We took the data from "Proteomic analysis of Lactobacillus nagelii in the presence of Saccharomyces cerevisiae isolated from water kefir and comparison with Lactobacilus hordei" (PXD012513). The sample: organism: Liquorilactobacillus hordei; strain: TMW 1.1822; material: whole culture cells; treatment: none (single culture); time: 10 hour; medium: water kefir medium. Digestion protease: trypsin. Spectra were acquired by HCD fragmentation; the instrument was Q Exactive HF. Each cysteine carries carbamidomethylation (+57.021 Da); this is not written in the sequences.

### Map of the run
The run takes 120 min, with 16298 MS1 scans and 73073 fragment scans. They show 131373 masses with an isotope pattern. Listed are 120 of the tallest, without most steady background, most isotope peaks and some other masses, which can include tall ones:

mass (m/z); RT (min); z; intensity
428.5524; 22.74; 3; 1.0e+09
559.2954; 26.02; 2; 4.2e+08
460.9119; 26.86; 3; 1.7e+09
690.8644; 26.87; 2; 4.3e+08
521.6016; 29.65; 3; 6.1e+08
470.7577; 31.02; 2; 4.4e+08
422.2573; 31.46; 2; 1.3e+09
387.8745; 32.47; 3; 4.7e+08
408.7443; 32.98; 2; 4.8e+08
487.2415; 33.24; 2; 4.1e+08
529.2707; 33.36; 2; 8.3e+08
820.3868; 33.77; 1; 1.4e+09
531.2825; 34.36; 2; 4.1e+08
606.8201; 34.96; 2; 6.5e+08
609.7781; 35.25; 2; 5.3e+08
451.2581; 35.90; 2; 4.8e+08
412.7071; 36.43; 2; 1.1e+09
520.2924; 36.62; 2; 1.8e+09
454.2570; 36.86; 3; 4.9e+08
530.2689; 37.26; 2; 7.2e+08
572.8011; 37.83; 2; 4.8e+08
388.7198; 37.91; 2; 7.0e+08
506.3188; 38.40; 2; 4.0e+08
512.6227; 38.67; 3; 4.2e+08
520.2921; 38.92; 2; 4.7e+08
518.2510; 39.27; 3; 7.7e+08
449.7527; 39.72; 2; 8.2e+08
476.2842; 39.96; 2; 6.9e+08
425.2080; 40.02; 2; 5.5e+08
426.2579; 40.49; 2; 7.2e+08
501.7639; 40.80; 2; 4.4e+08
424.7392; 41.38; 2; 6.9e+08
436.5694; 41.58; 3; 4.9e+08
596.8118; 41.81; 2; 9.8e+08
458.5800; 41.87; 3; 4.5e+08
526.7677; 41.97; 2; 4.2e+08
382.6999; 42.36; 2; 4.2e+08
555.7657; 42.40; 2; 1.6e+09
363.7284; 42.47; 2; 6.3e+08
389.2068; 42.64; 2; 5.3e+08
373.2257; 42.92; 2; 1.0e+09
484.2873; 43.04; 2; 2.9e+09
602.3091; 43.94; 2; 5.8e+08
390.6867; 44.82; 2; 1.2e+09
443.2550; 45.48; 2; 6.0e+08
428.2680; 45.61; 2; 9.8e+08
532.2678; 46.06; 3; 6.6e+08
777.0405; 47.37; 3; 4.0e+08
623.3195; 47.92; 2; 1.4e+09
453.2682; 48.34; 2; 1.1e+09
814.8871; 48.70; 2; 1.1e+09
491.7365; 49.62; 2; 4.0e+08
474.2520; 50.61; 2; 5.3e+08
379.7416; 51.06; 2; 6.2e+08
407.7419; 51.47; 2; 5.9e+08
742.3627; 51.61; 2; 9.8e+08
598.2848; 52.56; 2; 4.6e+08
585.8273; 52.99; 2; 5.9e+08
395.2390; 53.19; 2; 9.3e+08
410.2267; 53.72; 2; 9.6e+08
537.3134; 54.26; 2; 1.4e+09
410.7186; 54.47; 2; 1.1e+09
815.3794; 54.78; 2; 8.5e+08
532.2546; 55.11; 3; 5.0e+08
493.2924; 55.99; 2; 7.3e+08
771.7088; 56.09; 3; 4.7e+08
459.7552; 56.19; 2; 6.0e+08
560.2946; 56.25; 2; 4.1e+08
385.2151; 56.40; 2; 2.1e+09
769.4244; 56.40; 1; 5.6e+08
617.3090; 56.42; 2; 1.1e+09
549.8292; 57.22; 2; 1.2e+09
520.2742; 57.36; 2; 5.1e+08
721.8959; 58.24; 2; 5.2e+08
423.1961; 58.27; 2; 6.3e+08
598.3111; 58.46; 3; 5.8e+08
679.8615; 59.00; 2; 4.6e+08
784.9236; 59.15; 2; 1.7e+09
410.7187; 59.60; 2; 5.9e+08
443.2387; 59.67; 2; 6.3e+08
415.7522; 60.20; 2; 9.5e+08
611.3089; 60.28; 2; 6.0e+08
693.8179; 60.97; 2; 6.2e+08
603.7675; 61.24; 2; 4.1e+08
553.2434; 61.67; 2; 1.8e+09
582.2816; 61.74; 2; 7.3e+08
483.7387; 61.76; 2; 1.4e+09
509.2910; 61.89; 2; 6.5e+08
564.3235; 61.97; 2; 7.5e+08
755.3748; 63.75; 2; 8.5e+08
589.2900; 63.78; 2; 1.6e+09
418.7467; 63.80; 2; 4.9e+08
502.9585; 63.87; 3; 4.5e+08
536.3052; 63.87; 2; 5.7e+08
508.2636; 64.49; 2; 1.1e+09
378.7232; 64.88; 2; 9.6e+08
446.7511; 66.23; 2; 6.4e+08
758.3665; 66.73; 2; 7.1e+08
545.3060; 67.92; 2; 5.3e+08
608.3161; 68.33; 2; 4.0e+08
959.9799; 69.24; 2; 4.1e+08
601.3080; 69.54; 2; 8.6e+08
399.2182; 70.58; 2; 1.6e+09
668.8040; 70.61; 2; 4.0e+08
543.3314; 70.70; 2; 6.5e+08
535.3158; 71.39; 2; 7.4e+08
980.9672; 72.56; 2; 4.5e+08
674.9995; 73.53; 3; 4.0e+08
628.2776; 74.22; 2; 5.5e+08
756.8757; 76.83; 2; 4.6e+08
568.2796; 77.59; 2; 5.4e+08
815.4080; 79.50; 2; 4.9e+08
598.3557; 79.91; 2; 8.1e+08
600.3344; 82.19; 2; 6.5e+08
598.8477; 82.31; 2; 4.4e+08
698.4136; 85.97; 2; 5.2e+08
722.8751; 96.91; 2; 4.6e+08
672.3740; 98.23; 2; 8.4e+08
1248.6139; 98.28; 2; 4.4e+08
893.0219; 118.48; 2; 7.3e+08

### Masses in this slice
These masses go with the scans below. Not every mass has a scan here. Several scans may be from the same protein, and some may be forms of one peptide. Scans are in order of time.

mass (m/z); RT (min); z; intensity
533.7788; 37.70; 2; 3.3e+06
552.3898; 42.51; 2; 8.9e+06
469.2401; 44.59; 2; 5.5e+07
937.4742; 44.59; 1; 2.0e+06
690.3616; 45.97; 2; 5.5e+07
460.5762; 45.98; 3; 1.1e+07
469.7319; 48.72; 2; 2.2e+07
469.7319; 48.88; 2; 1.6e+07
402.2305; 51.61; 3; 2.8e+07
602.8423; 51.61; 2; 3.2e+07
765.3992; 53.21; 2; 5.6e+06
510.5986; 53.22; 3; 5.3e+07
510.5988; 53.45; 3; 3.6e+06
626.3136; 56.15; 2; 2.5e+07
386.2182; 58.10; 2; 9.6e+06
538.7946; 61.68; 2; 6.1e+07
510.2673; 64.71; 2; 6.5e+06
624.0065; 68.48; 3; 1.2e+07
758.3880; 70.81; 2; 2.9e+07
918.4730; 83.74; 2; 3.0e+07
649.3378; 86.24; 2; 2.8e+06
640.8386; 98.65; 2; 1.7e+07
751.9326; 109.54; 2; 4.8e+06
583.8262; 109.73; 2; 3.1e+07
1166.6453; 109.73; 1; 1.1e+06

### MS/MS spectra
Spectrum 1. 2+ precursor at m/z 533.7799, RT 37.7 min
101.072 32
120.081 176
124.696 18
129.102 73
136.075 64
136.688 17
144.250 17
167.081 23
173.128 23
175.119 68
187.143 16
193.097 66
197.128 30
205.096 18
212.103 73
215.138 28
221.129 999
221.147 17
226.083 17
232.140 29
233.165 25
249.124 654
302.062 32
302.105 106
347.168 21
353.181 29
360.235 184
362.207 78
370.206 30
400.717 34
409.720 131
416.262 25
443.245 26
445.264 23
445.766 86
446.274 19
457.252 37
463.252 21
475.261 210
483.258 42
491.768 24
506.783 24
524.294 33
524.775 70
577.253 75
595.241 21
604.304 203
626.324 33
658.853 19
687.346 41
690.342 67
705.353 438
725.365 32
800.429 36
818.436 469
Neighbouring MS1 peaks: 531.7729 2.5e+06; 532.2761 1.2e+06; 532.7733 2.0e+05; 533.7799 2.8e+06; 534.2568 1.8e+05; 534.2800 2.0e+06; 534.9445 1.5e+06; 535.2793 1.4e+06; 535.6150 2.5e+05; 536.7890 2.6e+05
Candidates: {"TFLTEN(deam)GRK": 0.99}
Source protein: ABC transporter substrate-binding protein (BSQ49_11385, A0A3S6QRP2, Liquorilactobacillus hordei)
Labelled peaks:
Imm-F: 120.081
y1-H2O: 129.102
int LT-CO: 187.143
int LT-H2O: 197.128
int LT: 215.138
a2: 221.129
b2: 249.124
y6²⁺: 353.181
y3: 360.235
b3: 362.207
y7-H2O²⁺: 400.717
y7²⁺: 409.720
y4-H2O: 457.252
b4: 463.252
y4: 475.261
y8²⁺: 483.258
prec-H2O²⁺: 524.775
y5: 604.304
y6-H2O: 687.346
y6: 705.353
y7-H2O: 800.429
y7: 818.436

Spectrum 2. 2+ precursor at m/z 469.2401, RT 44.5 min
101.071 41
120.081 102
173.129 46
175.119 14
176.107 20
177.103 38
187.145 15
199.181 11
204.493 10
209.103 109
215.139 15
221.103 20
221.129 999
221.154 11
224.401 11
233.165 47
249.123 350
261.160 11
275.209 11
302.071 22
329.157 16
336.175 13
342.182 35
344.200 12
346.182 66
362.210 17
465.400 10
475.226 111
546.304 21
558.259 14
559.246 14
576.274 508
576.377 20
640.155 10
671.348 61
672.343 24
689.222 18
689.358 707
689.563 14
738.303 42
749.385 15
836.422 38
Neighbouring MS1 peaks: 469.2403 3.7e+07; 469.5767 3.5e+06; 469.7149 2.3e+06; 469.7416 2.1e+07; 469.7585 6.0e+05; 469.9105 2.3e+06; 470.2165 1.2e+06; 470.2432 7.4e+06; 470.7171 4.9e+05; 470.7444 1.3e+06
Against scan 1, this peptide measures about 129.08 Da lighter. The peaks in common include scan 1's b2 and b3. Moved by the same mass: scan 1's y4 to 346.182 (y3 here), y5 to 475.226 (y4 here), y6 to 576.274 (y5 here), y7 to 689.358 (y6 here).
Candidates: {"TFLTENGR": 0.99}
Source protein: ABC transporter substrate-binding protein (BSQ49_11385, A0A3S6QRP2, Liquorilactobacillus hordei)
Labelled peaks:
Imm-F: 120.081
y1: 175.119
int LT-CO: 187.145
int LT: 215.139
a2: 221.129
int FL-CO: 233.165
b2: 249.123
int FL: 261.160
y3-NH3: 329.157
y6-H2O²⁺: 336.175
b3-H2O: 344.200
y3: 346.182
b3: 362.210
y4: 475.226
y5-H2O: 558.259
y5-NH3: 559.246
y5: 576.274
y6-H2O: 671.348
y6: 689.358
y7: 836.422

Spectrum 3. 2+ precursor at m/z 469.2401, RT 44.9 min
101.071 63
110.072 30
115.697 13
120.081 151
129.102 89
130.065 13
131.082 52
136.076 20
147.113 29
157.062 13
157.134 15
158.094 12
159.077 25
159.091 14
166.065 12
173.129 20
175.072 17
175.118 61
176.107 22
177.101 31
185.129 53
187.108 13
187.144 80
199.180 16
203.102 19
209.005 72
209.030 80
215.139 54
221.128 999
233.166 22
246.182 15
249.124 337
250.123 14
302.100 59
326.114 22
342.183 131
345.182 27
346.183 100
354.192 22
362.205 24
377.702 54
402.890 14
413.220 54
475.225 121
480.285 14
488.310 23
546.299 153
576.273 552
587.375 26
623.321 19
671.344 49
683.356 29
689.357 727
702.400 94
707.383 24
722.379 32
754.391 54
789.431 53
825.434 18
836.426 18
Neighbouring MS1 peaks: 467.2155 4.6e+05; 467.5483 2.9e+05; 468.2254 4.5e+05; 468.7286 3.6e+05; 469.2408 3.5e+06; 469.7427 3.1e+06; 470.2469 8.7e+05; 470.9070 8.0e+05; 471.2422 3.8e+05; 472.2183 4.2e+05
The same precursor as scan 2 and at about the same time. The peaks in common include scan 2's b2, b3, y1, y3, y4, y5, y6 and y7.
Candidates: {"TFLTENGR": 0.99}
Source protein: ABC transporter substrate-binding protein (BSQ49_11385, A0A3S6QRP2, Liquorilactobacillus hordei)
Labelled peaks:
Imm-F: 120.081
y1-NH3: 158.094
y1: 175.118
int LT-CO: 187.144
int LT: 215.139
a2: 221.128
b2: 249.124
y6²⁺: 345.182
y3: 346.183
b3: 362.205
y4: 475.225
y5: 576.273
y6-H2O: 671.344
y6: 689.357
y7: 836.426

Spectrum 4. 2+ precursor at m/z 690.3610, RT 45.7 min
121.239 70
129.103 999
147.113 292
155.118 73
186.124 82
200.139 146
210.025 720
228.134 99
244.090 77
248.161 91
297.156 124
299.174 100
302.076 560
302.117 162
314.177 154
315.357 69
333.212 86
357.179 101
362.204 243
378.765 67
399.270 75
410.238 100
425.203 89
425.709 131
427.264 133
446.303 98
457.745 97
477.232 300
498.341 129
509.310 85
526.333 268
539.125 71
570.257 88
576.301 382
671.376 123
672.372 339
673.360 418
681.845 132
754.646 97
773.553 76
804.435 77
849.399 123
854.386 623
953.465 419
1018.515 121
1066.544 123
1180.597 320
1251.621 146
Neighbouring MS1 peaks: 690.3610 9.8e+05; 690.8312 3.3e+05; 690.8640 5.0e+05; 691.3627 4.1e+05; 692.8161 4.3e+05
Candidates: {"KANLVYDVDNTK": 0.99}
Source protein: ABC transporter substrate-binding protein (BSQ49_11385, A0A3S6QRP2, Liquorilactobacillus hordei)
Labelled peaks:
y1-H2O: 129.103
y1: 147.113
b2: 200.139
int NL: 228.134
y2: 248.161
b3-NH3: 297.156
int ANL: 299.174
b3: 314.177
y3: 362.204
a4: 399.270
b4-NH3: 410.238
b4: 427.264
y4: 477.232
a5: 498.341
b5-NH3: 509.310
b5: 526.333
y5: 576.301
b6-H2O: 671.376
b6-NH3: 672.372
prec-NH3²⁺: 681.845
b7: 804.435
y7: 854.386
y8: 953.465
b9: 1018.515
y9: 1066.544
y10: 1180.597
y11: 1251.621

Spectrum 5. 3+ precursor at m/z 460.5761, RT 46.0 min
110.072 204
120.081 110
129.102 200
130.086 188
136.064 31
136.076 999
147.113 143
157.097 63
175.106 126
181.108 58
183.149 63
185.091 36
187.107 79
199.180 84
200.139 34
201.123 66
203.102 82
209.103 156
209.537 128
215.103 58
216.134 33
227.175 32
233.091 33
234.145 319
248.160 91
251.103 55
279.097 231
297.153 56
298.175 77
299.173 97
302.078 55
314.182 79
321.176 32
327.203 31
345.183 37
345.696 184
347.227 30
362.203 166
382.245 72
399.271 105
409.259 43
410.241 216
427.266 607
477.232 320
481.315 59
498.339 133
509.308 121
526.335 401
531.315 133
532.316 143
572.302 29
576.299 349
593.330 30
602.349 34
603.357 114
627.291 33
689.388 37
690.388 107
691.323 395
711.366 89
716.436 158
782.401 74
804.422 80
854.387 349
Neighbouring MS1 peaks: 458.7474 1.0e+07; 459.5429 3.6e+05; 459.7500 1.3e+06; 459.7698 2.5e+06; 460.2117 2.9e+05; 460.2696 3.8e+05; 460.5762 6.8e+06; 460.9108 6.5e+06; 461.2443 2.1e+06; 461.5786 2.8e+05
Same neutral mass as scan 4, at another charge and at about the same time. Recurring here: scan 4's b5, b7, y1, y2, y3, y4, y5 and y7.
Candidates: {"KANLVYDVDNTK": 0.99}
Source protein: ABC transporter substrate-binding protein (BSQ49_11385, A0A3S6QRP2, Liquorilactobacillus hordei)
Labelled peaks:
y1-H2O: 129.102
y1-NH3: 130.086
Imm-Y: 136.076
y1: 147.113
int DV-CO: 187.107
b2: 200.139
int DV: 215.103
y2: 248.160
int YD-CO: 251.103
int YD: 279.097
b3-NH3: 297.153
int ANL: 299.173
b3: 314.182
int NLV: 327.203
y3: 362.203
a4: 399.271
b4-H2O: 409.259
b4-NH3: 410.241
b4: 427.266
y4: 477.232
a5: 498.339
b5-NH3: 509.308
b5: 526.335
y5: 576.299
b6: 689.388
y6: 691.323
b7: 804.422
y7: 854.387

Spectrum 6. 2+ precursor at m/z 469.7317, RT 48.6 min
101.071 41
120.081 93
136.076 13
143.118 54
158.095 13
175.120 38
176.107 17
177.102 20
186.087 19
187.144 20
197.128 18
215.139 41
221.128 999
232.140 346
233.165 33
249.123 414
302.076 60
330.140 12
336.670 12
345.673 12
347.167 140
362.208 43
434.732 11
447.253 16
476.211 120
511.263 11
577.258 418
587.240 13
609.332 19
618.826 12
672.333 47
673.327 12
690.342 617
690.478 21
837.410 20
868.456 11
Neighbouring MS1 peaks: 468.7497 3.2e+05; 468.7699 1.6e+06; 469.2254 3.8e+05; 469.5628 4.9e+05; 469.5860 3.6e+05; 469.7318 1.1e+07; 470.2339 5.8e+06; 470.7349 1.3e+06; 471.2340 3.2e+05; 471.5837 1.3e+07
Compared with scan 2, the neutral mass is about 0.98 Da heavier. Recurring here: scan 2's b2, b3 and y1. Moved by the same mass: scan 2's y3 to 347.167, y4 to 476.211, y5 to 577.258, y6 to 690.342, y7 to 837.410.
Candidates: {"TFLTEN(deam)GR": 0.99}
Source protein: ABC transporter substrate-binding protein (BSQ49_11385, A0A3S6QRP2, Liquorilactobacillus hordei)
Labelled peaks:
Imm-F: 120.081
y1-NH3: 158.095
y1: 175.120
int LT-CO: 187.144
int LT-H2O: 197.128
int LT: 215.139
a2: 221.128
y2: 232.140
b2: 249.123
y3-NH3: 330.140
y6-H2O²⁺: 336.670
y6²⁺: 345.673
y3: 347.167
b3: 362.208
y4: 476.211
y5: 577.258
y6-H2O: 672.333
y6: 690.342
y7: 837.410

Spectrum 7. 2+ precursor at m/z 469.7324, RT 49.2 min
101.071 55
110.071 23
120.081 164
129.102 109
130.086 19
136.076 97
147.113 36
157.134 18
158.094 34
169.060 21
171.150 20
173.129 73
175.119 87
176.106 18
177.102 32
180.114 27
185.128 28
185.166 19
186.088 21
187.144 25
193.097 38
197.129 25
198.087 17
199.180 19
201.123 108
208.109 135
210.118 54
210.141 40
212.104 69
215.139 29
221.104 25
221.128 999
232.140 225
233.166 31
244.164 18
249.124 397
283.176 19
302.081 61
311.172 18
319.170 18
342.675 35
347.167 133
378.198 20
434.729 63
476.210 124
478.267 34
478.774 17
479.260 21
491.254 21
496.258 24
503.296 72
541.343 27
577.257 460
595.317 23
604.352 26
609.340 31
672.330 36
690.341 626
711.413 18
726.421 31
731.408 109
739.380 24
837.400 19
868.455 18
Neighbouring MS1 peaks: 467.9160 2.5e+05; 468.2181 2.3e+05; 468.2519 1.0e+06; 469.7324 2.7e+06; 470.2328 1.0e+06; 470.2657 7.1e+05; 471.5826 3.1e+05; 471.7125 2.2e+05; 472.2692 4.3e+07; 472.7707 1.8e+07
The same precursor as scan 6. Shared peaks include scan 6's b2, y1, y2, y3, y4, y5 and y6.
Candidates: {"TFLTEN(deam)GR": 0.99}
Source protein: ABC transporter substrate-binding protein (BSQ49_11385, A0A3S6QRP2, Liquorilactobacillus hordei)
Labelled peaks:
Imm-F: 120.081
y1-NH3: 158.094
y1: 175.119
int LT-CO: 187.144
int LT-H2O: 197.129
int LT: 215.139
a2: 221.128
y2: 232.140
b2: 249.124
y3: 347.167
y4: 476.210
y5: 577.257
y6-H2O: 672.330
y6: 690.341

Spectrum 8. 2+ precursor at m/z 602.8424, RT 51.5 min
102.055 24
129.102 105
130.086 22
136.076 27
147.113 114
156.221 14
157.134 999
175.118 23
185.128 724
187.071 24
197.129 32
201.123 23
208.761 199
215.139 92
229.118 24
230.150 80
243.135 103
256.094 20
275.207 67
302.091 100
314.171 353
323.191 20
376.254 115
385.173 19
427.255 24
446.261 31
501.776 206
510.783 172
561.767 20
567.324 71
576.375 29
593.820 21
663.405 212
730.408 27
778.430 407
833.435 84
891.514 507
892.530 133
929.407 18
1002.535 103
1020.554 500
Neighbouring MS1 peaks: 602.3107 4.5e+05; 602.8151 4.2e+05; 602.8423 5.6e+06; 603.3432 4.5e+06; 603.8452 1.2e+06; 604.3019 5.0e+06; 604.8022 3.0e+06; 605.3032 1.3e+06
Candidates: {"ALELDSSITKK": 0.99}
Source protein: ABC transporter substrate-binding protein (BSQ49_11385, A0A3S6QRP2, Liquorilactobacillus hordei)
Labelled peaks:
Imm-E: 102.055
y1-H2O: 129.102
y1-NH3: 130.086
y1: 147.113
a2: 157.134
b2: 185.128
int IT-H2O: 197.129
int SI: 201.123
int IT: 215.139
int LD: 229.118
int TK: 230.150
int LE: 243.135
y2: 275.207
b3: 314.171
y3: 376.254
b4: 427.255
y8²⁺: 446.261
y9-H2O²⁺: 501.776
y9²⁺: 510.783
y10²⁺: 567.324
y5: 576.375
y6: 663.405
y7: 778.430
y8: 891.514
y9: 1020.554

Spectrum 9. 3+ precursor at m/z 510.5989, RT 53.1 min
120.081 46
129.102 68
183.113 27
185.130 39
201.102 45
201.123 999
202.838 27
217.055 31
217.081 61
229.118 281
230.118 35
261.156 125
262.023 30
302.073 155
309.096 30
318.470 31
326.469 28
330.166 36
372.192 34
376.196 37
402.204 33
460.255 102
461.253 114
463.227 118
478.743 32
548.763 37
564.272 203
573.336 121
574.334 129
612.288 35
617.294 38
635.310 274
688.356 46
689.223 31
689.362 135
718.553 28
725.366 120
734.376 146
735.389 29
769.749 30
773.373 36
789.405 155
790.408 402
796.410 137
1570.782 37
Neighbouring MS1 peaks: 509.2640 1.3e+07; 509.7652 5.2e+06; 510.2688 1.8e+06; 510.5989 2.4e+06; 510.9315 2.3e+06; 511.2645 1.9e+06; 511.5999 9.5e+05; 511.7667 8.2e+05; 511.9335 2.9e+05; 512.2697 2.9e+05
Candidates: {"FGHGVNLAVATSNSR": 0.99}
Source protein: ABC transporter substrate-binding protein (BSQ49_11385, A0A3S6QRP2, Liquorilactobacillus hordei)
Labelled peaks:
Imm-F: 120.081
y3: 376.196
y4: 463.227
y5: 564.272
b6: 612.288
y6-H2O: 617.294
y6: 635.310
b7: 725.366
y7: 734.376
b8: 796.410

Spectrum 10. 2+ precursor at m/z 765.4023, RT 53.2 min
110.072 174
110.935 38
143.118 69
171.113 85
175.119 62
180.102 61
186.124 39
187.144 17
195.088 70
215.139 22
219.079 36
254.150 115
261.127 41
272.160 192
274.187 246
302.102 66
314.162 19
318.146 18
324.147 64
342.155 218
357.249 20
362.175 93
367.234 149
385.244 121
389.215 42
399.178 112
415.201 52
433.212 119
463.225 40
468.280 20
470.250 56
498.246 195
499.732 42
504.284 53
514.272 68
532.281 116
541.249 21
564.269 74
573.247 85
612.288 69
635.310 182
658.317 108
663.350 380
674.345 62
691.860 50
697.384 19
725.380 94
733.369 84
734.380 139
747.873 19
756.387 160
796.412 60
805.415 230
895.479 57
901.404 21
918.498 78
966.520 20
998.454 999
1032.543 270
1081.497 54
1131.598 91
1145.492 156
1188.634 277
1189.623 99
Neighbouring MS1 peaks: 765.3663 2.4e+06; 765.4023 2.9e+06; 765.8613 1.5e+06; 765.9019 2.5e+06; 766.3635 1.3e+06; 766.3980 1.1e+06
The same neutral mass as scan 9, at another charge and at about the same time. The peaks in common include scan 9's b6, b7, b8, y4, y5, y6 and y7.
Candidates: {"FGHGVNLAVATSNSR": 0.90}
Source protein: ABC transporter substrate-binding protein (BSQ49_11385, A0A3S6QRP2, Liquorilactobacillus hordei)
Labelled peaks:
Imm-H: 110.072
int AV-CO: 143.118
int AV: 171.113
y1: 175.119
int GH: 195.088
int VAT-H2O: 254.150
int VAT: 272.160
a3: 314.162
b3-H2O: 324.147
b3: 342.155
b4: 399.178
y4: 463.225
a5: 470.250
b5: 498.246
y5: 564.269
b6: 612.288
y6: 635.310
y13²⁺: 663.350
y14²⁺: 691.860
b7: 725.380
y7: 734.380
prec-H2O²⁺: 756.387
b8: 796.412
y8: 805.415
b9: 895.479
y9: 918.498
b10: 966.520
y10: 1032.543
y12: 1188.634

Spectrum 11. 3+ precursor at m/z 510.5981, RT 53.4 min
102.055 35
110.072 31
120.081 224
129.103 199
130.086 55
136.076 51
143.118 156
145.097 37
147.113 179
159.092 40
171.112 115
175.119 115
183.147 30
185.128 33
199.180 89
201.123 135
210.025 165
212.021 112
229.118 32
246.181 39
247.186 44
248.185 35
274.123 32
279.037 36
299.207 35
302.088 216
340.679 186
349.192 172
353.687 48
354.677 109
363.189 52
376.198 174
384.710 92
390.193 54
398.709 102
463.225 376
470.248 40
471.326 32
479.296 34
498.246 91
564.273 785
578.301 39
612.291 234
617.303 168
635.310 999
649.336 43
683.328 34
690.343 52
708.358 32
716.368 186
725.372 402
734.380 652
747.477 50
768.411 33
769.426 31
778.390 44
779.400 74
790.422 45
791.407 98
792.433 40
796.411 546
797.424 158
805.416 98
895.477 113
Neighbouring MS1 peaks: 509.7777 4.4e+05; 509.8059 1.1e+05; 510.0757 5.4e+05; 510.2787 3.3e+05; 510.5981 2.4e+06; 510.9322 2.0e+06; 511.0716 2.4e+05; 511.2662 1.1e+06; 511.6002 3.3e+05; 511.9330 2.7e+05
Same precursor as scan 9 and at about the same time. The peaks in common include scan 9's b6, b7, b8, y3, y4, y5, y6 and y7.
Candidates: {"FGHGVNLAVATSNSR": 0.99}
Source protein: ABC transporter substrate-binding protein (BSQ49_11385, A0A3S6QRP2, Liquorilactobacillus hordei)
Labelled peaks:
Imm-H: 110.072
Imm-F: 120.081
int AV-CO: 143.118
int AV: 171.112
y1: 175.119
int LA: 185.128
y5-NH3²⁺: 274.123
b7-NH3²⁺: 354.677
b7²⁺: 363.189
y3: 376.198
b8-NH3²⁺: 390.193
b8²⁺: 398.709
y4: 463.225
a5: 470.248
b5: 498.246
y5: 564.273
b6: 612.291
y6-H2O: 617.303
y6: 635.310
y7-H2O: 716.368
b7: 725.372
y7: 734.380
a8: 768.411
b8-H2O: 778.390
b8: 796.411
y8: 805.416
b9: 895.477

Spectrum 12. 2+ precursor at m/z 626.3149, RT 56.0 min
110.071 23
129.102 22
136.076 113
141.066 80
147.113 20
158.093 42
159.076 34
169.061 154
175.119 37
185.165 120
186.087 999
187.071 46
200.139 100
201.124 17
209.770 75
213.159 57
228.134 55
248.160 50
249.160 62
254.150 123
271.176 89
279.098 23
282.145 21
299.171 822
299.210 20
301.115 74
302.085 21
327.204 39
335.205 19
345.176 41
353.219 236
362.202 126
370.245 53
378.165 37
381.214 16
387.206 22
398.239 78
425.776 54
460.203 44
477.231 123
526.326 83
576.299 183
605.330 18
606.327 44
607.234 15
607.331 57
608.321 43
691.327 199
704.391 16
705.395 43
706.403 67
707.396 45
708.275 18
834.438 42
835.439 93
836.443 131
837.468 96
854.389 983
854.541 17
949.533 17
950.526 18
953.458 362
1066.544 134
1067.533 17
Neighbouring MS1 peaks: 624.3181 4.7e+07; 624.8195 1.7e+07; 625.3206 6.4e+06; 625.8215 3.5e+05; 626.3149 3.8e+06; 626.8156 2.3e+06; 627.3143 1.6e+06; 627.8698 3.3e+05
Against scan 5, this peptide measures about 128.09 Da lighter. Shared peaks include that scan's y1, y2, y3, y4, y5, y6 and y7. Moved by the same mass: scan 5's b3 to 186.087 (b2 here), b4 to 299.171 (b3 here), b5 to 398.239 (b4 here).
Candidates: {"ANLVYDVDNTK": 0.99}
Source protein: ABC transporter substrate-binding protein (BSQ49_11385, A0A3S6QRP2, Liquorilactobacillus hordei)
Labelled peaks:
y1-H2O: 129.102
Imm-Y: 136.076
y1: 147.113
a2: 158.093
b2-NH3: 169.061
int LV-CO: 185.165
b2: 186.087
int NL-CO: 200.139
int LV: 213.159
int NL: 228.134
y2: 248.160
a3: 271.176
int YD: 279.098
b3-NH3: 282.145
b3: 299.171
int NLV: 327.204
y3-NH3: 345.176
y3: 362.202
a4: 370.245
int VYD: 378.165
b4-NH3: 381.214
b4: 398.239
y4-NH3: 460.203
y4: 477.231
y5: 576.299
y6: 691.327
y7: 854.389
y8: 953.458
y9: 1066.544

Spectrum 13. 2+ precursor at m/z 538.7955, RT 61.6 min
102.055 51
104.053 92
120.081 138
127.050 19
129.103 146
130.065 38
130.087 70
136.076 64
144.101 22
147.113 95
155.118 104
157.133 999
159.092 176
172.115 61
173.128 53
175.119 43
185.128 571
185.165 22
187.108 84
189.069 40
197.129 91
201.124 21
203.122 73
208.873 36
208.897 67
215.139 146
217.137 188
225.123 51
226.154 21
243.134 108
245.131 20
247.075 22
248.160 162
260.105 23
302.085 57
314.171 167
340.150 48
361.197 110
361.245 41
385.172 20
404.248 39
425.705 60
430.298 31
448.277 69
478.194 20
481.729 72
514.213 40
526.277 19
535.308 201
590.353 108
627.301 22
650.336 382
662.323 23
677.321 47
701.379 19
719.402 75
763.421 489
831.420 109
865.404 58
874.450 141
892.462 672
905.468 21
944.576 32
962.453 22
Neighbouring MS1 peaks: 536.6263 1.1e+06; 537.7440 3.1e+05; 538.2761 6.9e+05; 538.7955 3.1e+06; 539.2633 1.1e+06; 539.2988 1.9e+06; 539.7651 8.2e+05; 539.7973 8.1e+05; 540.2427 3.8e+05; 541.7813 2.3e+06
Compared with scan 8, this peptide measures about 128.09 Da lighter. Shared peaks include scan 8's b2, b3 and y1. Moved by the same mass: that scan's y3 to 248.160 (y2 here), y5 to 448.277 (y4 here), y6 to 535.308 (y5 here), y7 to 650.336 (y6 here), y8 to 763.421 (y7 here).
Candidates: {"ALELDSSITK": 0.99}
Source protein: ABC transporter substrate-binding protein (BSQ49_11385, A0A3S6QRP2, Liquorilactobacillus hordei)
Labelled peaks:
Imm-E: 102.055
y1-H2O: 129.103
y1-NH3: 130.087
y1: 147.113
a2: 157.133
int SI-CO: 173.128
b2: 185.128
int IT-H2O: 197.129
int SI: 201.124
int IT: 215.139
int LE-H2O: 225.123
int LE: 243.134
y2: 248.160
b3: 314.171
y3: 361.245
y4: 448.277
y5: 535.308
y6: 650.336
y7: 763.421
y8-H2O: 874.450
y8: 892.462

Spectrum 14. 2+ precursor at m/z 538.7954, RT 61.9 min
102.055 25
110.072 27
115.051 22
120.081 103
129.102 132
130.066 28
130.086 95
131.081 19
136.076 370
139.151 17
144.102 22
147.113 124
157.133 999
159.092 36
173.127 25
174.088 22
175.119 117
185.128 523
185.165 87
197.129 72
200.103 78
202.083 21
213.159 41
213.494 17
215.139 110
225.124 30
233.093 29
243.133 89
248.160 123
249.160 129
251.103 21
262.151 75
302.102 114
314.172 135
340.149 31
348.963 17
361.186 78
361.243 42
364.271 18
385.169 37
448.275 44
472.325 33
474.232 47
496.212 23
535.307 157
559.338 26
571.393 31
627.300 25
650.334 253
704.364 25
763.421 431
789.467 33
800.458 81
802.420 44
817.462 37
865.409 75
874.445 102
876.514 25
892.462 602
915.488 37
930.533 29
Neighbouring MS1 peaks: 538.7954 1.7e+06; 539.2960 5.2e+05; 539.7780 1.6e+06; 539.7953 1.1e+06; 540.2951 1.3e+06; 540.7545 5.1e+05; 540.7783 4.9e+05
The same precursor as scan 13 and at about the same time. Shared peaks include that scan's y1, y2, y3, y4, y5, y6, y7 and y8.
Candidates: {"ALELDSSITK": 0.99}
Source protein: ABC transporter substrate-binding protein (BSQ49_11385, A0A3S6QRP2, Liquorilactobacillus hordei)
Labelled peaks:
Imm-E: 102.055
y1-H2O: 129.102
y1-NH3: 130.086
y1: 147.113
a2: 157.133
b2: 185.128
int IT-H2O: 197.129
int IT: 215.139
int LE-H2O: 225.124
int LE: 243.133
y2: 248.160
b3: 314.172
y3: 361.243
y4: 448.275
y5: 535.307
y6: 650.334
y7: 763.421
y8-H2O: 874.445
y8: 892.462

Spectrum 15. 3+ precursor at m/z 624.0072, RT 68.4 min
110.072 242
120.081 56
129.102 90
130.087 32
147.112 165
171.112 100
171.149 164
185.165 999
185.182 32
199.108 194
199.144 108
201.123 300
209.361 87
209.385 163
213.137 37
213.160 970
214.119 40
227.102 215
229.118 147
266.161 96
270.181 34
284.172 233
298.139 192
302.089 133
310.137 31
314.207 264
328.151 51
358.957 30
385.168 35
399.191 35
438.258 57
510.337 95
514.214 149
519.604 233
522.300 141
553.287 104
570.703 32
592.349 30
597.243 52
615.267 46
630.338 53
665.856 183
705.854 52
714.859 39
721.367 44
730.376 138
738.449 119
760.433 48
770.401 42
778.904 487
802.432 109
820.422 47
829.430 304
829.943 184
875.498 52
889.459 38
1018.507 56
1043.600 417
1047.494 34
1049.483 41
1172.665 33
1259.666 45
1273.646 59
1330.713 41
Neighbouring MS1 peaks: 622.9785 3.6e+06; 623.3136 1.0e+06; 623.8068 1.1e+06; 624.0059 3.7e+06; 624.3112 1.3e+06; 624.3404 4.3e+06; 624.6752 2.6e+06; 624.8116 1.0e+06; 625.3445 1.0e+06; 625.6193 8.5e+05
Candidates: {"IVTPEASEPAHLDLLHK": 0.99}
Source protein: ABC transporter substrate-binding protein (BSQ49_11385, A0A3S6QRP2, Liquorilactobacillus hordei)
Labelled peaks:
Imm-H: 110.072
y1-H2O: 129.102
y1-NH3: 130.087
y1: 147.112
int TP-CO: 171.112
a2: 185.165
int TP: 199.108
int VT: 201.123
b2: 213.160
int PE: 227.102
int LD: 229.118
y2-H2O: 266.161
y2: 284.172
int PEA: 298.139
int TPE-H2O: 310.137
b3: 314.207
int TPE: 328.151
int PEAS: 385.168
y7²⁺: 438.258
y4: 510.337
int PEASE: 514.214
y14³⁺: 519.604
y9²⁺: 522.300
y15³⁺: 553.287
y11²⁺: 630.338
y12²⁺: 665.856
y13-H2O²⁺: 721.367
y13²⁺: 730.376
y6: 738.449
y14-NH3²⁺: 770.401
y14²⁺: 778.904
y15-H2O²⁺: 820.422
y15²⁺: 829.430
y7: 875.498
y9: 1043.600
y11: 1259.666
y12: 1330.713

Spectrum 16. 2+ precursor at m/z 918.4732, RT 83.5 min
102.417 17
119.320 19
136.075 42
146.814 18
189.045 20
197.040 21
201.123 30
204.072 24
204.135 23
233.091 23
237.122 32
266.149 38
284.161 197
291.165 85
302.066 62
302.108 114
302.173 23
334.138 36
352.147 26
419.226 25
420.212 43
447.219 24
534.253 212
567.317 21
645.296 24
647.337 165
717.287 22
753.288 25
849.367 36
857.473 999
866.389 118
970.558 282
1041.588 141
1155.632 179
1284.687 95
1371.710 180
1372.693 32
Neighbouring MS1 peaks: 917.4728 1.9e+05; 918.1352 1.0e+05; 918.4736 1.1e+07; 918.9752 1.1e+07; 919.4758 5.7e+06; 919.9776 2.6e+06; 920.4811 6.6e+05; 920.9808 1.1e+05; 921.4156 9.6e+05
Candidates: {"ISTYSENALPILNESGK": 0.99}
Source protein: ABC transporter substrate-binding protein (BSQ49_11385, A0A3S6QRP2, Liquorilactobacillus hordei)
Labelled peaks:
Imm-Y: 136.075
b2: 201.123
y2: 204.135
b3-H2O: 284.161
y3: 291.165
b3: 302.173
y4: 420.212
b4-H2O: 447.219
y5: 534.253
int PILNE: 567.317
y6: 647.337
b8-NH3: 849.367
y8: 857.473
b8: 866.389
y9: 970.558
y10: 1041.588
y11: 1155.632
y12: 1284.687
y13: 1371.710

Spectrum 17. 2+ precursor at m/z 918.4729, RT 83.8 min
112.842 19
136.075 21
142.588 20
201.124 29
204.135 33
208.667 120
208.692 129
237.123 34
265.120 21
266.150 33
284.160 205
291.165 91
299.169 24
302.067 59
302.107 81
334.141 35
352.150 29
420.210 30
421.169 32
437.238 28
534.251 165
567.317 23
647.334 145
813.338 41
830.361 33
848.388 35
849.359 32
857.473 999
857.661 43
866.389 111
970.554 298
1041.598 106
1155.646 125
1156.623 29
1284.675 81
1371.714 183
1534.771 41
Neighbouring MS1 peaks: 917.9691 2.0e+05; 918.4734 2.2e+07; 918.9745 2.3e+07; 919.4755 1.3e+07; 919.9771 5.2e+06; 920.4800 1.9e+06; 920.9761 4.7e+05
The same precursor as scan 16 and at about the same time. Shared peaks include scan 16's y5, y6, y8, y9, y10, y11, y12 and y13.
Candidates: {"ISTYSENALPILNESGK": 0.99}
Source protein: ABC transporter substrate-binding protein (BSQ49_11385, A0A3S6QRP2, Liquorilactobacillus hordei)
Labelled peaks:
Imm-Y: 136.075
b2: 201.124
y2: 204.135
int TY-CO: 237.123
int TY: 265.120
b3-H2O: 284.160
y3: 291.165
int NAL: 299.169
int STY-H2O: 334.141
int STY: 352.150
y4: 420.210
y5: 534.251
int PILNE: 567.317
y6: 647.334
b8-H2O: 848.388
b8-NH3: 849.359
y8: 857.473
b8: 866.389
y9: 970.554
y10: 1041.598
y11: 1155.646
y12: 1284.675
y13: 1371.714
y14: 1534.771

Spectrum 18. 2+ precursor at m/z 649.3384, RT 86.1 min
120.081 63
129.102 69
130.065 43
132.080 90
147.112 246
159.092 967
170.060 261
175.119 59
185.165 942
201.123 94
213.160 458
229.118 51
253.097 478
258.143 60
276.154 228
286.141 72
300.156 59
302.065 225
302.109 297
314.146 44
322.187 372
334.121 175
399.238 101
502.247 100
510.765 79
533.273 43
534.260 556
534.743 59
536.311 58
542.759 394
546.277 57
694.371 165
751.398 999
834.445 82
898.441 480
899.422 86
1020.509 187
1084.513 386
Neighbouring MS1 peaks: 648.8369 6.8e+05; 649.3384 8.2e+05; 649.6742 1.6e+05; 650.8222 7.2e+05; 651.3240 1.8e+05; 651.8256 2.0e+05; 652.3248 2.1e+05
Candidates: {"LVWM(ox)GGTFLEK as its M+1 isotope": 0.99}
Source protein: ABC transporter substrate-binding protein (BSQ49_11385, A0A3S6QRP2, Liquorilactobacillus hordei)
Labelled peaks:
Imm-F: 120.081
y1-H2O: 129.102
y1: 147.112
Imm-W: 159.092
a2: 185.165
b2: 213.160
y2-H2O: 258.143
y2: 276.154
int WM(ox): 334.121
b3: 399.238
y4: 536.311
y9²⁺: 542.759
b4: 546.277
y6: 694.371
y7: 751.398
y8: 898.441
y9-CH4SO: 1020.509
y9: 1084.513

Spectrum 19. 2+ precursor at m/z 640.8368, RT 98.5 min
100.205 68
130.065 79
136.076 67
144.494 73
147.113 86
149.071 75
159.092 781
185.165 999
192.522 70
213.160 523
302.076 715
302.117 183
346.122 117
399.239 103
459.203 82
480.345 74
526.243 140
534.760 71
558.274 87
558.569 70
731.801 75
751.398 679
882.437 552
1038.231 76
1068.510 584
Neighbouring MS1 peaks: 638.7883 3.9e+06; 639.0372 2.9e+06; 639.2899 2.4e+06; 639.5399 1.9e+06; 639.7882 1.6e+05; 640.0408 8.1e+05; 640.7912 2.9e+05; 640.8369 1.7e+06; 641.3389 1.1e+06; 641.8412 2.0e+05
Candidates: {"LVWMGGTFLEK": 0.90}
Source protein: ABC transporter substrate-binding protein (BSQ49_11385, A0A3S6QRP2, Liquorilactobacillus hordei)
Labelled peaks:
y1: 147.113
Imm-W: 159.092
a2: 185.165
b2: 213.160
b3: 399.239
y9-NH3²⁺: 526.243
y9²⁺: 534.760
y7: 751.398
y8: 882.437
y9: 1068.510

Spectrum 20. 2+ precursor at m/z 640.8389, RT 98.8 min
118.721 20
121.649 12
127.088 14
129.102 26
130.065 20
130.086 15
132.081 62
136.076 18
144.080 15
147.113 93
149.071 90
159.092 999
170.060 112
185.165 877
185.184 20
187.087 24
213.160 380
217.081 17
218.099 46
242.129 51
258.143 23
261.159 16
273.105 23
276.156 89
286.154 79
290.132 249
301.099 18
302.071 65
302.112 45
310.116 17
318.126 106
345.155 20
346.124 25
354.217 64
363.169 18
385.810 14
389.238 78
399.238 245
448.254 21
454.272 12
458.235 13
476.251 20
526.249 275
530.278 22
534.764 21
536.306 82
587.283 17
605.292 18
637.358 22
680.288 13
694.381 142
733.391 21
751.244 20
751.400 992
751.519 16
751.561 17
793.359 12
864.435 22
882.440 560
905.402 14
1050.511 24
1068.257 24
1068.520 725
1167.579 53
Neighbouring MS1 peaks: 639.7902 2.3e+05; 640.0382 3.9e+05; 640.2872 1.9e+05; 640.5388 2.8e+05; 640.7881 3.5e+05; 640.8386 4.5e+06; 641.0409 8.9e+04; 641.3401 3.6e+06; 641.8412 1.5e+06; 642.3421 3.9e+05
Same precursor as scan 19 and at about the same time. Recurring here: that scan's b2, b3, y1, y7, y8, y9 and y9²⁺.
Candidates: {"LVWMGGTFLEK": 0.99}
Source protein: ABC transporter substrate-binding protein (BSQ49_11385, A0A3S6QRP2, Liquorilactobacillus hordei)
Labelled peaks:
y1-H2O: 129.102
y1-NH3: 130.086
y1: 147.113
Imm-W: 159.092
a2: 185.165
b2: 213.160
y2-H2O: 258.143
int FL: 261.159
y2: 276.156
int VW: 286.154
int WM-CO: 290.132
int WM: 318.126
int GGTF: 363.169
y3: 389.238
b3: 399.238
y9-NH3²⁺: 526.249
b4: 530.278
y9²⁺: 534.764
y4: 536.306
y5: 637.358
y6: 694.381
y7-H2O: 733.391
y7: 751.400
y8-H2O: 864.435
y8: 882.440
y9-H2O: 1050.511
y9: 1068.520
y10: 1167.579

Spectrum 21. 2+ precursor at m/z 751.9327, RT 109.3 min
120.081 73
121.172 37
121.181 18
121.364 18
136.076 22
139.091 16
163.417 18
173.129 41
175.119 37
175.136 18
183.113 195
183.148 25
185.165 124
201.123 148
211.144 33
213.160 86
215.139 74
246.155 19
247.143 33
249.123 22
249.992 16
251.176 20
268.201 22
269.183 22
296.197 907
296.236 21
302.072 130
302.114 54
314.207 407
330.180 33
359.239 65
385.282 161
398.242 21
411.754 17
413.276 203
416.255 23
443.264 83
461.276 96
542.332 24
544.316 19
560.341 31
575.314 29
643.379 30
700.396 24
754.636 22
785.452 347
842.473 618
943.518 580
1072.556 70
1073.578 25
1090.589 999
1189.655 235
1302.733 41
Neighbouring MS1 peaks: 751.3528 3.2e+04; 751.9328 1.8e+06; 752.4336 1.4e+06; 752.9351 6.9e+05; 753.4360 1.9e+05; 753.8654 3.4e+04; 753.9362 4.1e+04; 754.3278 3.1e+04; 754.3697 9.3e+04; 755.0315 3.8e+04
Candidates: {"VTLVFTGPLTDLAR": 0.99}
Source protein: ABC transporter substrate-binding protein (BSQ49_11385, A0A3S6QRP2, Liquorilactobacillus hordei)
Labelled peaks:
Imm-F: 120.081
a2: 173.129
y1: 175.119
b2-H2O: 183.113
int PL-CO: 183.148
int LV-CO: 185.165
b2: 201.123
int PL: 211.144
int LV: 213.160
int TL: 215.139
y2: 246.155
int VF: 247.143
int FT: 249.123
b3-H2O: 296.197
b3: 314.207
y3: 359.239
a4: 385.282
b4: 413.276
int TLVF: 461.276
b5-H2O: 542.332
b5: 560.341
y5: 575.314
b6-H2O: 643.379
b7-H2O: 700.396
y7: 785.452
y8: 842.473
y9: 943.518
y10: 1090.589
y11: 1189.655
y12: 1302.733

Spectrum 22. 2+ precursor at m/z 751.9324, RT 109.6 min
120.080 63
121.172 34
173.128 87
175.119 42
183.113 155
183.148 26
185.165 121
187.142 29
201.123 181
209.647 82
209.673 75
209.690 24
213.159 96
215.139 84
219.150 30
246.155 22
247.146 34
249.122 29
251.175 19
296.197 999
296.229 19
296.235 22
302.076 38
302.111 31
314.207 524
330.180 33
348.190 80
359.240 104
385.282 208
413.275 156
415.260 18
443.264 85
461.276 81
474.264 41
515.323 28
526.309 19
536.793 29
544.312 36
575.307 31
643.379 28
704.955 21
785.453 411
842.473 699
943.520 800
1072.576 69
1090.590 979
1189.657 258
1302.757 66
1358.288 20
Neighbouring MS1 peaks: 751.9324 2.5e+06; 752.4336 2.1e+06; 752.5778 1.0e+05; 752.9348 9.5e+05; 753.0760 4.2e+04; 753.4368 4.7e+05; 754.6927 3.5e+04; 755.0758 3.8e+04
The same precursor as scan 21 and at about the same time. Shared peaks include scan 21's y1, y2, y3, y7, y8, y9, y10 and y11.
Candidates: {"VTLVFTGPLTDLAR": 0.99}
Source protein: ABC transporter substrate-binding protein (BSQ49_11385, A0A3S6QRP2, Liquorilactobacillus hordei)
Labelled peaks:
Imm-F: 120.080
a2: 173.128
y1: 175.119
b2-H2O: 183.113
int LV-CO: 185.165
int TL-CO: 187.142
b2: 201.123
int LV: 213.159
int TL: 215.139
int VF-CO: 219.150
y2: 246.155
int VF: 247.146
int FT: 249.122
b3-H2O: 296.197
b3: 314.207
int VFT-H2O: 330.180
int VFT: 348.190
y3: 359.240
a4: 385.282
b4: 413.275
int TLVF: 461.276
y4: 474.264
y10-H2O²⁺: 536.793
b6-H2O: 643.379
y7: 785.453
y8: 842.473
y9: 943.520
y10-H2O: 1072.576
y10: 1090.590
y11: 1189.657

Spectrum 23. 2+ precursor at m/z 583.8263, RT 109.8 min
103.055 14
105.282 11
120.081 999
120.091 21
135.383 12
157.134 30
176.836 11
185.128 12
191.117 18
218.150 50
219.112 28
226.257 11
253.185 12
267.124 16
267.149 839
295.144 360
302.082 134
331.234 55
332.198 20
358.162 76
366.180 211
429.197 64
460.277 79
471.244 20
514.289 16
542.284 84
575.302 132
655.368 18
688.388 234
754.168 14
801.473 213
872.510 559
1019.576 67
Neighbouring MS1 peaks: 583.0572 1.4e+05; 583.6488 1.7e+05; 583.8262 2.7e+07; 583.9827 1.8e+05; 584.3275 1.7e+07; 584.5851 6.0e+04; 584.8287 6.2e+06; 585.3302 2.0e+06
Candidates: {"FFALIDELAK": 0.99}
Source protein: ABC transporter substrate-binding protein (BSQ49_11385, A0A3S6QRP2, Liquorilactobacillus hordei)
Labelled peaks:
Imm-F: 120.081
int AL-CO: 157.134
int AL: 185.128
int FA-CO: 191.117
y2: 218.150
int FA: 219.112
a2: 267.149
b2: 295.144
y3: 331.234
int FAL: 332.198
int IDE: 358.162
b3: 366.180
int DELA: 429.197
y4: 460.277
int LIDE: 471.244
y5: 575.302
y6: 688.388
y7: 801.473
y8: 872.510
y9: 1019.576

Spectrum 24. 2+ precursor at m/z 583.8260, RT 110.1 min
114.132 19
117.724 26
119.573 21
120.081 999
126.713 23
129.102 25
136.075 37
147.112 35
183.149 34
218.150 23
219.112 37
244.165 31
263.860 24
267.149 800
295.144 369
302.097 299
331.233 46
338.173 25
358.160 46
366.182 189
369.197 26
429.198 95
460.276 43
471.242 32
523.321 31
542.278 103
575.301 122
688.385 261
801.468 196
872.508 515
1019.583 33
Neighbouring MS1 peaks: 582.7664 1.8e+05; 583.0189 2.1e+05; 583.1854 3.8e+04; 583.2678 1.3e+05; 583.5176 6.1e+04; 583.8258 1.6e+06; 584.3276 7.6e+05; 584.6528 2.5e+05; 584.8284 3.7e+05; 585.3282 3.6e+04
Same precursor as scan 23 and at about the same time. Shared peaks include scan 23's y2, y3, y4, y5, y6, y7, y8 and y9.
Candidates: {"FFALIDELAK": 0.99}
Source protein: ABC transporter substrate-binding protein (BSQ49_11385, A0A3S6QRP2, Liquorilactobacillus hordei)
Labelled peaks:
Imm-F: 120.081
y1-H2O: 129.102
y1: 147.112
y2: 218.150
int FA: 219.112
a2: 267.149
b2: 295.144
y3: 331.233
int IDE: 358.160
b3: 366.182
int DELA: 429.198
y4: 460.276
int LIDE: 471.242
y5: 575.301
y6: 688.385
y7: 801.468
y8: 872.508
y9: 1019.583

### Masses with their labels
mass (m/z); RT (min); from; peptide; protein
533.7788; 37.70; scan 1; TFLTEN(deam)GRK; ABC transporter substrate-binding protein (A0A3S6QRP2)
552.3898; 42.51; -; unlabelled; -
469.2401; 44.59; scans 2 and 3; TFLTENGR; ABC transporter substrate-binding protein (A0A3S6QRP2)
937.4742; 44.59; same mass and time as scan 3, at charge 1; TFLTENGR; ABC transporter substrate-binding protein (A0A3S6QRP2)
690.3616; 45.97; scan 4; KANLVYDVDNTK; ABC transporter substrate-binding protein (A0A3S6QRP2)
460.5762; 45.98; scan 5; KANLVYDVDNTK; ABC transporter substrate-binding protein (A0A3S6QRP2)
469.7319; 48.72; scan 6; TFLTEN(deam)GR; ABC transporter substrate-binding protein (A0A3S6QRP2)
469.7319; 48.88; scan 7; TFLTEN(deam)GR; ABC transporter substrate-binding protein (A0A3S6QRP2)
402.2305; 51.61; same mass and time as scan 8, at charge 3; ALELDSSITKK; ABC transporter substrate-binding protein (A0A3S6QRP2)
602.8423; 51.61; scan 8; ALELDSSITKK; ABC transporter substrate-binding protein (A0A3S6QRP2)
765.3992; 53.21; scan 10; FGHGVNLAVATSNSR; ABC transporter substrate-binding protein (A0A3S6QRP2)
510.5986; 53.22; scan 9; FGHGVNLAVATSNSR; ABC transporter substrate-binding protein (A0A3S6QRP2)
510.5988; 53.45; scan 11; FGHGVNLAVATSNSR; ABC transporter substrate-binding protein (A0A3S6QRP2)
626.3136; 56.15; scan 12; ANLVYDVDNTK; ABC transporter substrate-binding protein (A0A3S6QRP2)
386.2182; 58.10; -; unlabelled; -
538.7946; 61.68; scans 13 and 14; ALELDSSITK; ABC transporter substrate-binding protein (A0A3S6QRP2)
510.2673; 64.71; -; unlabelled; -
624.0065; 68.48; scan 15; IVTPEASEPAHLDLLHK; ABC transporter substrate-binding protein (A0A3S6QRP2)
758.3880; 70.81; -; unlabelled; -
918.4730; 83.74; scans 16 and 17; ISTYSENALPILNESGK; ABC transporter substrate-binding protein (A0A3S6QRP2)
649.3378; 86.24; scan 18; LVWM(ox)GGTFLEK as its M+1 isotope; ABC transporter substrate-binding protein (A0A3S6QRP2)
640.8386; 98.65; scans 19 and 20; LVWMGGTFLEK; ABC transporter substrate-binding protein (A0A3S6QRP2)
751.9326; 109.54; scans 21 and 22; VTLVFTGPLTDLAR; ABC transporter substrate-binding protein (A0A3S6QRP2)
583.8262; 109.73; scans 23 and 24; FFALIDELAK; ABC transporter substrate-binding protein (A0A3S6QRP2)
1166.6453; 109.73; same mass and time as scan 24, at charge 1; FFALIDELAK; ABC transporter substrate-binding protein (A0A3S6QRP2)

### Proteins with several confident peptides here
- Scans 1, 2, 3, 4, 5, 6, 7, 8, 9, 10, 11, 12, 13, 14, 15, 16, 17, 18, 19, 20, 21, 22, 23 and 24: 12 peptides of ABC transporter substrate-binding protein (BSQ49_11385, A0A3S6QRP2, Liquorilactobacillus hordei). These scans cover residues 56-70, 81-114, 122-146, 150-160 and 281-310 of its 313 residues.